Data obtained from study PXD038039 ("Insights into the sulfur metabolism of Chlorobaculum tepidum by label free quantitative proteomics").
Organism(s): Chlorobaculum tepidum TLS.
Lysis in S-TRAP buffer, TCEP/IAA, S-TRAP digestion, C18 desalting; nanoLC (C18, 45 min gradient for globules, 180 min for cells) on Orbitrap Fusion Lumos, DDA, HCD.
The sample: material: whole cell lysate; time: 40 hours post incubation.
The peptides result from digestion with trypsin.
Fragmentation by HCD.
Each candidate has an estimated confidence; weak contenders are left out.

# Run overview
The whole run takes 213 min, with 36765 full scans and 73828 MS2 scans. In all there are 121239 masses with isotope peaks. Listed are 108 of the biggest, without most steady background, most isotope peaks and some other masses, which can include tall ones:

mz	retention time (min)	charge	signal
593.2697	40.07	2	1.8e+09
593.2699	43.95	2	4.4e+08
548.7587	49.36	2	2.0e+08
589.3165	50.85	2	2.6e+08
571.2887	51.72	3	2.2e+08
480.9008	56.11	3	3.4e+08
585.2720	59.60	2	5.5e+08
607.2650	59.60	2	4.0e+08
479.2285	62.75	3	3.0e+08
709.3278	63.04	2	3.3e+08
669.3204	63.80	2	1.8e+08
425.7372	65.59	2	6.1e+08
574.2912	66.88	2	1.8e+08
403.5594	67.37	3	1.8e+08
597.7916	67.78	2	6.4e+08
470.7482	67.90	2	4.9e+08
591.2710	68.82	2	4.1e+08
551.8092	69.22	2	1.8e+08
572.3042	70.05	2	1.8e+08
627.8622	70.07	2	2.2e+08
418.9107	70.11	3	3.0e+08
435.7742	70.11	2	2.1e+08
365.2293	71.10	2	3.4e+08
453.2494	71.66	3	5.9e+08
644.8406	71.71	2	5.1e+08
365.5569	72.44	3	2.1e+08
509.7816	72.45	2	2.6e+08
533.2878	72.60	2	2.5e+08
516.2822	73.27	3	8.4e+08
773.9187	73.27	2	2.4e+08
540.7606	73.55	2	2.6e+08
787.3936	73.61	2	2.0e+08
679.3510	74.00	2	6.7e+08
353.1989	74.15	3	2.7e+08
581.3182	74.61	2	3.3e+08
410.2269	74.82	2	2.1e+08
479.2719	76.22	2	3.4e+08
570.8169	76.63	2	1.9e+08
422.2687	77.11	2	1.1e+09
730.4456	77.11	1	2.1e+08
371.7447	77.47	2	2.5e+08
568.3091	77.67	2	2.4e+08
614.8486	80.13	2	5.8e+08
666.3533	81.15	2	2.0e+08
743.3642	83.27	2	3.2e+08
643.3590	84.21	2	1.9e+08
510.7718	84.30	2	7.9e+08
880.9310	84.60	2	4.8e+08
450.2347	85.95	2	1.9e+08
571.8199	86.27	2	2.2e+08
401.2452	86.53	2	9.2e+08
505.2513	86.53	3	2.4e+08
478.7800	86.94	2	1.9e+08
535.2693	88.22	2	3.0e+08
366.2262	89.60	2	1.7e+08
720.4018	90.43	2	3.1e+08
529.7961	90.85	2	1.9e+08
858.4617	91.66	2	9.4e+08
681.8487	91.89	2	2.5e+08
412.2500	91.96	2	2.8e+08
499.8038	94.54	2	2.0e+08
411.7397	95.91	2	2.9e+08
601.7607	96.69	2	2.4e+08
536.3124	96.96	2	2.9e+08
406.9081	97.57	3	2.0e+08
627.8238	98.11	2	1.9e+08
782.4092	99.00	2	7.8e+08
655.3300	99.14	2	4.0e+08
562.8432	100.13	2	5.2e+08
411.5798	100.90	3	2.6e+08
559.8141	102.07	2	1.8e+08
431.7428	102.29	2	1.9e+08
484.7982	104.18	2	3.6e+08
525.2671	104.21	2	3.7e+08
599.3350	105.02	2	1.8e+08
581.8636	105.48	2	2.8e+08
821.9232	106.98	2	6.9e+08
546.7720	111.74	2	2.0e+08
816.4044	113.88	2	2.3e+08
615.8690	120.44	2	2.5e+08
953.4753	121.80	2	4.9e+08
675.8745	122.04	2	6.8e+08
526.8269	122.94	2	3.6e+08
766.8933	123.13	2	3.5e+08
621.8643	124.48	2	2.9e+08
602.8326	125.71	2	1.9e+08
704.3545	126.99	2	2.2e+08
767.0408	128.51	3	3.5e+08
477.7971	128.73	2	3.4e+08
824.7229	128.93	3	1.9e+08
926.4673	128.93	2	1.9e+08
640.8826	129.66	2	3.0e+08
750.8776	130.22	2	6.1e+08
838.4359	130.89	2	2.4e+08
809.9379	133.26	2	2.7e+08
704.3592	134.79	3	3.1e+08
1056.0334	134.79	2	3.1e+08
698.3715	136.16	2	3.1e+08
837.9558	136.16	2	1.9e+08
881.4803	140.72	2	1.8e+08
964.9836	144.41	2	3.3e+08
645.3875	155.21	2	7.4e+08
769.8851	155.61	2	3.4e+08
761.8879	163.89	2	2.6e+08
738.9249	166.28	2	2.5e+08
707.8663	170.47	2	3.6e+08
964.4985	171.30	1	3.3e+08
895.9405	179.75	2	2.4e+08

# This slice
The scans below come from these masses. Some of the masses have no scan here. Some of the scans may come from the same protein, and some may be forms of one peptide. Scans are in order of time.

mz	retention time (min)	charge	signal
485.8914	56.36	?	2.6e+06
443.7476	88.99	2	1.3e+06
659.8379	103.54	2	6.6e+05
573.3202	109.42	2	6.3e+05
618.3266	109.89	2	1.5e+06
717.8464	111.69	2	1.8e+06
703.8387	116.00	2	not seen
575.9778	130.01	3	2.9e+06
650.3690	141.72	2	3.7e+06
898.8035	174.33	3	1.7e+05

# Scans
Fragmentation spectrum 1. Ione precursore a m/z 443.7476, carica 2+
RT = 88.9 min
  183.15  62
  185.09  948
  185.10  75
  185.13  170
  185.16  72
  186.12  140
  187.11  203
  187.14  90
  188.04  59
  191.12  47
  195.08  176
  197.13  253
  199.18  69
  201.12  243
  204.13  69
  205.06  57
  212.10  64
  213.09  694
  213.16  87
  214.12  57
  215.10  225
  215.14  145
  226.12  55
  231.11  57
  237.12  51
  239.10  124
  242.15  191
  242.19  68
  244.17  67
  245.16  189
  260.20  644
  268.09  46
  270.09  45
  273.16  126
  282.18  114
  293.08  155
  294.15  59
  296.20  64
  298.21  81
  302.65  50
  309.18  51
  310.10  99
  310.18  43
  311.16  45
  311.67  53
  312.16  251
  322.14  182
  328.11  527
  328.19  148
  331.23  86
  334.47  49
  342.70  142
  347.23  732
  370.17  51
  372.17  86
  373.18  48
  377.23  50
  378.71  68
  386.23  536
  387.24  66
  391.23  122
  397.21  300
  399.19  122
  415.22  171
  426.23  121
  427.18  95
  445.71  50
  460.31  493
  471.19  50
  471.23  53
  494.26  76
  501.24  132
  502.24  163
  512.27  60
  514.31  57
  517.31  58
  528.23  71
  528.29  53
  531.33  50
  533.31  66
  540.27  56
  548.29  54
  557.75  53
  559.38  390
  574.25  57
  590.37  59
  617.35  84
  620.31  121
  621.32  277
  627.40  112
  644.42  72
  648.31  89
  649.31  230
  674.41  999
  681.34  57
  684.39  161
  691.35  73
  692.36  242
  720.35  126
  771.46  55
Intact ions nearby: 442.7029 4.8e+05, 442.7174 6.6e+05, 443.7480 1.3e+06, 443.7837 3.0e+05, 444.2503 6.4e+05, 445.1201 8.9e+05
Top candidate: DPDVLSIK
Estimated probability: 0.99
Explained peaks: y6 (674.41), a2 (185.09), y3 (347.23), b2 (213.09), y2 (260.20), y7++ (386.23), b3 (328.11), y4 (460.31), y5 (559.38), int(PDV) (312.16), int(LS) (201.12), int(DV) (215.10), int(DV-CO) (187.11), b2-H2O (195.08), int(DVLS) (415.22), int(DVL) (328.19), a4 (399.19), b3-H2O (310.10), b4 (427.18), int(VL) (213.16), int(VL-CO) (185.16), y2-H2O (242.19), a5 (512.27), b5 (540.27), y7 (771.46), y7-H2O++ (377.23)

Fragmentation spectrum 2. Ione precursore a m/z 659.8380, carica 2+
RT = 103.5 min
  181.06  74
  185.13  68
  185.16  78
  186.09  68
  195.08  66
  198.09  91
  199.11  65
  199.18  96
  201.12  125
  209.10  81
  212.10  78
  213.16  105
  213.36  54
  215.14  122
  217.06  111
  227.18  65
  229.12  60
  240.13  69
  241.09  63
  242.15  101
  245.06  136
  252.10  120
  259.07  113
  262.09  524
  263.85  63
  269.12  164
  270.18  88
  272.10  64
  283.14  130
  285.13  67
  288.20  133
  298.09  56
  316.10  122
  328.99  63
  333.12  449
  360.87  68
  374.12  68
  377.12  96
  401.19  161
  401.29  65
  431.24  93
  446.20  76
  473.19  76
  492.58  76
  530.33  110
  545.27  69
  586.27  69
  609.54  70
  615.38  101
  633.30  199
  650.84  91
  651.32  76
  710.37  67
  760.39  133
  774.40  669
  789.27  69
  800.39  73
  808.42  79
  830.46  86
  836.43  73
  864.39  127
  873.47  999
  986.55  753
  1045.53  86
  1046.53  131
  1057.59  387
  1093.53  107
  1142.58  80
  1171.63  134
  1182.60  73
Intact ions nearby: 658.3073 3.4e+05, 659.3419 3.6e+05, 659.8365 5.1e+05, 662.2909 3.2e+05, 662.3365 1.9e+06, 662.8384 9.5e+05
Top candidate: M(+15.99)NALVDEEIIR
Estimated probability: 0.99
Explained peaks: y7 (873.47), y8 (986.55), y6 (774.40), b2 (262.09), b3 (333.12), y9 (1057.59), b3-CH4SO (269.12), b2-NH3 (245.06), y10 (1171.63), y2 (288.20), b3-NH3 (316.10), y4 (530.33), int(LV) (213.16), int(II-CO) (199.18), b2-CH4SO (198.09), p-H2O++ (650.84), int(LV-CO) (185.16), p-NH3++ (651.32), int(VDEE) (473.19), b4 (446.20), b5 (545.27), int(DEE) (374.12), int(NA) (186.09), int(AL) (185.13), y3 (401.29), int(II) (227.18)

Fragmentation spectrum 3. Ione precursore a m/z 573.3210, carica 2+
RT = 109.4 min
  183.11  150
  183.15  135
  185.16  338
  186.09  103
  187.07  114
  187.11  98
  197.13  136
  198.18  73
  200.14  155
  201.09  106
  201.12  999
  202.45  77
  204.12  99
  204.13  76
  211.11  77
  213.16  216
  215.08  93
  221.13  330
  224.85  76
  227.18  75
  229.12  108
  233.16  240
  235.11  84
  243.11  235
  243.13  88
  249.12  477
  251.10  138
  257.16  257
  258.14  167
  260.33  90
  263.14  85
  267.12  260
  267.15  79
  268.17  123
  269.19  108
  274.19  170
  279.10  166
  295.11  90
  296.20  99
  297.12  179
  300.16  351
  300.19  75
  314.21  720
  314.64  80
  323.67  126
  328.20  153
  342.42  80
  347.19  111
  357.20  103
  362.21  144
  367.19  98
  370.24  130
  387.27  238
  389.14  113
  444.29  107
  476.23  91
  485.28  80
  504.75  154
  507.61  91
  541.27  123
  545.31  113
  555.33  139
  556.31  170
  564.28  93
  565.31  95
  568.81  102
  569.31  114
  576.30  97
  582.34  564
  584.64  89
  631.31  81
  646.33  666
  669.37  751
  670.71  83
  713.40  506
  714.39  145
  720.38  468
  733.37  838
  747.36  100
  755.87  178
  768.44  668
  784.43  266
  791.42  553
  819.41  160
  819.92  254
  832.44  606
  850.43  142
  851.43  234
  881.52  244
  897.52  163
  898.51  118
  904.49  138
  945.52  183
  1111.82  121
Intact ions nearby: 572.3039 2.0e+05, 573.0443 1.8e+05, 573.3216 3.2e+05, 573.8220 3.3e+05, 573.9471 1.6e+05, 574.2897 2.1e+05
Top candidate: SLIVSPLNM(+15.99)R
Estimated probability: 0.40
Explained peaks: b2 (201.12), y6 (733.37), y6-CH4SO (669.37), b3 (314.21), y7-CH4SO (768.44), y5 (646.33), y7 (832.44), y5-CH4SO (582.34), y8-CH4SO (881.52), y8 (945.52), b2-H2O (183.11), y5++ (323.67), b3-H2O (296.20), y6++ (367.19), y4-CH4SO (485.28), int(IVS) (300.19)

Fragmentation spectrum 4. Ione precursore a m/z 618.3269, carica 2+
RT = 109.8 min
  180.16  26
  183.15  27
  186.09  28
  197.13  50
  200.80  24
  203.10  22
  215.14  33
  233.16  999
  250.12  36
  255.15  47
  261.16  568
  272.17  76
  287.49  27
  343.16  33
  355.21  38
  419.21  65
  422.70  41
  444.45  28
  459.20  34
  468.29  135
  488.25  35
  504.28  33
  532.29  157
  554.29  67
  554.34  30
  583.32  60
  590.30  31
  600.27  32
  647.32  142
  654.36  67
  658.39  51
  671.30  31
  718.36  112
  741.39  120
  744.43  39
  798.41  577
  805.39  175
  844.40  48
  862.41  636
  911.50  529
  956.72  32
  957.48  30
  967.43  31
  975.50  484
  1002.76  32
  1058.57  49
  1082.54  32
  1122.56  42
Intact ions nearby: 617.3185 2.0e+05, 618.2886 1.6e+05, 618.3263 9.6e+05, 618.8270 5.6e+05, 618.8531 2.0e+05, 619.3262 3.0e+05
Top candidate: IFLGSADIM(+15.99)PR
Estimated probability: 0.99
Explained peaks: a2 (233.16), y8 (862.41), y8-CH4SO (798.41), b2 (261.16), y9-CH4SO (911.50), y9 (975.50), y7 (805.39), y4 (532.29), y5 (647.32), y4-CH4SO (468.29), y7-CH4SO (741.39), y6 (718.36), y2 (272.17), y6-CH4SO (654.36), y3 (419.21), y5-CH4SO (583.32), y10-CH4SO (1058.57), y8-H2O (844.40), y2-NH3 (255.15), y10 (1122.56), y8-H2O++ (422.70), y3-CH4SO (355.21), y9++ (488.25), y9-H2O (957.48)

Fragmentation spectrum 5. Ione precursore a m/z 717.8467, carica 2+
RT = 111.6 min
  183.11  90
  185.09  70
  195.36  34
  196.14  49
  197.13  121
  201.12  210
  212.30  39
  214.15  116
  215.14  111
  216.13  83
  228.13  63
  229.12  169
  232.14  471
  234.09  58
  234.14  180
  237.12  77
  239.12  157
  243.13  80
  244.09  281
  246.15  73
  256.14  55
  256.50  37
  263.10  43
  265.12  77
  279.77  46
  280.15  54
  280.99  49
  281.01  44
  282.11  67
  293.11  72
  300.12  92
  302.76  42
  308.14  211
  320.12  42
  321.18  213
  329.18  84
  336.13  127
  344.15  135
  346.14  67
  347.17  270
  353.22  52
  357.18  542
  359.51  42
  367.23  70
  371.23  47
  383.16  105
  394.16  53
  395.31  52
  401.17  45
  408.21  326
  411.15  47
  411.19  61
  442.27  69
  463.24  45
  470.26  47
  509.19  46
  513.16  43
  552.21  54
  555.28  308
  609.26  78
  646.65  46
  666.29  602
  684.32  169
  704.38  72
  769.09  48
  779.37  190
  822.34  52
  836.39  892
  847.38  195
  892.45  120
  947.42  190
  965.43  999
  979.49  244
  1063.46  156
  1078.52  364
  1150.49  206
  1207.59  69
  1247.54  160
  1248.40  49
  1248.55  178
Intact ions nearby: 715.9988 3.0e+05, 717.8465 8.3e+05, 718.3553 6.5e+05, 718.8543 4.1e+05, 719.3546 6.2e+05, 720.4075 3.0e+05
Top candidate: LDQIEGLGFDDGR
Estimated probability: 0.99
Explained peaks: y9 (965.43), y8 (836.39), y6 (666.29), b3 (357.18), y2 (232.14), y10 (1078.52), int(DQ) (244.09), y3 (347.17), a2 (201.12), y9-H2O (947.42), y7 (779.37), b2 (229.12), int(IE-CO) (215.14), a3 (329.18), int(IE) (243.13), y5 (609.26), a4 (442.27), int(GLG) (228.13), b4 (470.26), int(FD) (263.10), int(GFD) (320.12)
Further peaks fit a co-eluting peptide: LDDISTSGMELVR, charge 2, m/z 718.36; its peaks: b3 (344.15), y6 (704.38), y8 (892.45), y9 (979.49)

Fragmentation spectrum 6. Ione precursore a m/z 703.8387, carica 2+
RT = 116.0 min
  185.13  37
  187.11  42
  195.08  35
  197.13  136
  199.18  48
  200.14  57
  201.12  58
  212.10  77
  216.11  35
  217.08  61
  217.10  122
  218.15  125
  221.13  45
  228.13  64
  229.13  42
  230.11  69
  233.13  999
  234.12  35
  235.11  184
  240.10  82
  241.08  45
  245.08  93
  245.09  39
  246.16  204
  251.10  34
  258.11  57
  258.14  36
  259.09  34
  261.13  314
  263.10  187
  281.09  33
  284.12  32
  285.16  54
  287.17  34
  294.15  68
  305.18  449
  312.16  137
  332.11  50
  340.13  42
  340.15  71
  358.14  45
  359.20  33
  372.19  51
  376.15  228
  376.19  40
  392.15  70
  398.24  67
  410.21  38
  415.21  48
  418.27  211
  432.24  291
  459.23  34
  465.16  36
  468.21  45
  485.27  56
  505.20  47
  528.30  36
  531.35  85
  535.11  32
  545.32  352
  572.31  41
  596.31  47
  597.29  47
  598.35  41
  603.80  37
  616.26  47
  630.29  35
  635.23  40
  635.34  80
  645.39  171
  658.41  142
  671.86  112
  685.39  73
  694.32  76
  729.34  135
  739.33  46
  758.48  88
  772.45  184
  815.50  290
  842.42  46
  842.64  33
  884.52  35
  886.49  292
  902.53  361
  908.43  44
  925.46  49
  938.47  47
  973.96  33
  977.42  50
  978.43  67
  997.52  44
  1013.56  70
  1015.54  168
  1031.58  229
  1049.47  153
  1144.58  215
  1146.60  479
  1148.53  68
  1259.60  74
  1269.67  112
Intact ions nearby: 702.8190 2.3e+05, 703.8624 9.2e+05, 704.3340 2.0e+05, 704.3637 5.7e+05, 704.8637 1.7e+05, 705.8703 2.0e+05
Top candidate: FDEENNILWAR
Estimated probability: 0.99
Explained peaks: y4 (545.32), y7 (886.49), y3 (432.24), y9 (1144.58), y2 (246.16), b2 (263.10), a2 (235.11), y6 (772.45), y8 (1015.54), y5 (658.41), y10 (1259.60), b3 (392.15), y3-NH3 (415.21), y8-H2O (997.52), y2-NH3 (229.13), b5 (635.23), b2-H2O (245.09), y4-NH3 (528.30)
Further peaks fit a co-eluting peptide: M(+15.99)LDESGLNLISAK, charge 2, m/z 703.86; its peaks: y2 (218.15), b2 (261.13), y3 (305.18), b3 (376.15), y4 (418.27), b4 (505.20), y5 (531.35), y6 (645.39), y7 (758.48), y8 (815.50), y9 (902.53), y10 (1031.58), y11 (1146.60)

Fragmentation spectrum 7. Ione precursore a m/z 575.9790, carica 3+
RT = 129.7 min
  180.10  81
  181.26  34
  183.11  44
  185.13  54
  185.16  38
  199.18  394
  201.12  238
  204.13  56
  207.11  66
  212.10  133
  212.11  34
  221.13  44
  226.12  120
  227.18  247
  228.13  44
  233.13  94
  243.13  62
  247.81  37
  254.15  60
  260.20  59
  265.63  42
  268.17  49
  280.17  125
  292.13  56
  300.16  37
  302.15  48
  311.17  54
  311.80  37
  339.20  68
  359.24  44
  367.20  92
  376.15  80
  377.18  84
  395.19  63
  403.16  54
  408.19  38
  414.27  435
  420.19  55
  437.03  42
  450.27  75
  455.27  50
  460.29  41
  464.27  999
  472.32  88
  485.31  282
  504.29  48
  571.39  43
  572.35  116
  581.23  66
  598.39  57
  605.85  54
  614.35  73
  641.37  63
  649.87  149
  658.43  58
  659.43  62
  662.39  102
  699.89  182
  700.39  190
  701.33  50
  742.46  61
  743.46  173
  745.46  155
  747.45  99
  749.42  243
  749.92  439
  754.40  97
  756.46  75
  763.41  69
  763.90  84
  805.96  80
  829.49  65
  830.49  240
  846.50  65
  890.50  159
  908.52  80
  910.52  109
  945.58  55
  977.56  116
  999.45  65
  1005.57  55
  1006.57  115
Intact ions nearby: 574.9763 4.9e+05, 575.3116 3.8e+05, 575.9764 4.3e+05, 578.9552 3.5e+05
Top candidate: SLEDAGAHVVYGLPGLK
Estimated probability: 0.90
Explained peaks: y4 (414.27), b2 (201.12), y7 (747.45), y15-H2O++ (754.40), y15++ 13C (763.90), y15++ (763.41), y8 (846.50), y8-NH3 (829.49), y13++ (641.37), y2 (260.20), y9 (945.58), y12++ (605.85), b2-H2O (183.11)

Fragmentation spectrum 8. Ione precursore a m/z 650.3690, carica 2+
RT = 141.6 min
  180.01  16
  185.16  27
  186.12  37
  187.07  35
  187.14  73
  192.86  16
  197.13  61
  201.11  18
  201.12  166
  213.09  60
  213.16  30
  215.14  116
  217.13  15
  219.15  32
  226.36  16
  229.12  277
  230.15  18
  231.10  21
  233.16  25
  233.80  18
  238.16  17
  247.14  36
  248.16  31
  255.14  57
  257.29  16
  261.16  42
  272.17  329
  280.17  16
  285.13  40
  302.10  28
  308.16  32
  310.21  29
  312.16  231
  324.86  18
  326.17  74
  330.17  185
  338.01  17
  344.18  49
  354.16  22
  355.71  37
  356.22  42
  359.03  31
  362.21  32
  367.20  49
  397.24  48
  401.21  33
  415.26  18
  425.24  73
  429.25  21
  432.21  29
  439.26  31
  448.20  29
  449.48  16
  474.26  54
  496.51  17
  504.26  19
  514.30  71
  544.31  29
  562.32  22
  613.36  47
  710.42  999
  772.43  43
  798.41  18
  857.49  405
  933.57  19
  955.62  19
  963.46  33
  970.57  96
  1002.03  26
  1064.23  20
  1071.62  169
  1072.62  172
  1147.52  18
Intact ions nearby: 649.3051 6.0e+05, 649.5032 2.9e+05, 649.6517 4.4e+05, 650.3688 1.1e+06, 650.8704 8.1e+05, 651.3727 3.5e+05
Top candidate: VETLFPVIEPR
Estimated probability: 0.99
Explained peaks: y6 (710.42), y7 (857.49), y2 (272.17), b2 (229.12), b3-H2O (312.16), b3 (330.17), y9 13C (1072.62), y9 (1071.62), a2 (201.12), int(TL) (215.14), y8 (970.57), int(ETL-H2O) (326.17), int(TL-CO) (187.14), b4-H2O (425.24), y4 (514.30), int(PV) (197.13), int(ET-H2O) (213.09), y2-NH3 (255.14), int(ETL) (344.18), y5 (613.36), int(LF) (261.16), y6++ (355.71), y3 (401.21), int(TLF) (362.21), int(PVIE) (439.26), int(VI) (213.16), int(PVI) (310.21), int(VI-CO) (185.16), int(LF-CO) (233.16), y7++ (429.25), int(ET) (231.10)

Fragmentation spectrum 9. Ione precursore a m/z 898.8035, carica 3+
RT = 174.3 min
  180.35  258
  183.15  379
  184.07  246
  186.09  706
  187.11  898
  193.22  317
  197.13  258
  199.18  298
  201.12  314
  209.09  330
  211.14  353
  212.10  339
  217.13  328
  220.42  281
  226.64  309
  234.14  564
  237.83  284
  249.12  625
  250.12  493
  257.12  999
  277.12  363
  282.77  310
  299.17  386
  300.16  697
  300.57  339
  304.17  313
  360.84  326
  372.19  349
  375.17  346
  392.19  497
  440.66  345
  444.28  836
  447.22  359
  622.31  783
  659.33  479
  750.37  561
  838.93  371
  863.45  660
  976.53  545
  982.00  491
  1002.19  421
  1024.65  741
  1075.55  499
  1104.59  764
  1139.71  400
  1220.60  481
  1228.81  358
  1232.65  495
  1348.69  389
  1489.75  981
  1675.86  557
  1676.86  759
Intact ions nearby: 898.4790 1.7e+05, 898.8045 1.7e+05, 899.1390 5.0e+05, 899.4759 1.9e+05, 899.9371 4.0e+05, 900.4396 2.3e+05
Top candidate: GIEFVSVSSLSVEQQQLLQHYFR
Estimated probability: 0.99
Explained peaks: y11 (1489.75), y4 (622.31), y8 (1104.59), y13 13C (1676.86), b3 (300.16), y6 (863.45), y5 (750.37), y13 (1675.86), y7 (976.53), y9 (1232.65), y16++ (982.00), b4 (447.22)

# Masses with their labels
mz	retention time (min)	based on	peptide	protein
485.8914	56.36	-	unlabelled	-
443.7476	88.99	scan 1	DPDVLSIK	ppk2 (or a close relative)
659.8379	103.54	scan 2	M(+15.99)NALVDEEIIR	ppk2
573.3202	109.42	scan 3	SLIVSPLNM(+15.99)R (only a guess)	ppk2, if the peptide is right
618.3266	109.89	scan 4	IFLGSADIM(+15.99)PR	ppk2
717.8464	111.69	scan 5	LDQIEGLGFDDGR	ppk2
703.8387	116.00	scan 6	FDEENNILWAR	ppk2
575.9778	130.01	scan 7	SLEDAGAHVVYGLPGLK	ppk2
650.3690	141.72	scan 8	VETLFPVIEPR	ppk2
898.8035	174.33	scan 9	GIEFVSVSSLSVEQQQLLQHYFR	ppk2

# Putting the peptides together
- Scans 1, 2, 4, 5, 6, 7, 8 and 9: 8 peptides of Polyphosphate kinase 2 (ppk2, O68984). These scans cover residues 128-150, 207-219, 383-390, 426-453, 557-567, 626-636 and 642-652 of its 714 residues. 1 of the peptides could also come from a close relative. Scan 3 may belong here too.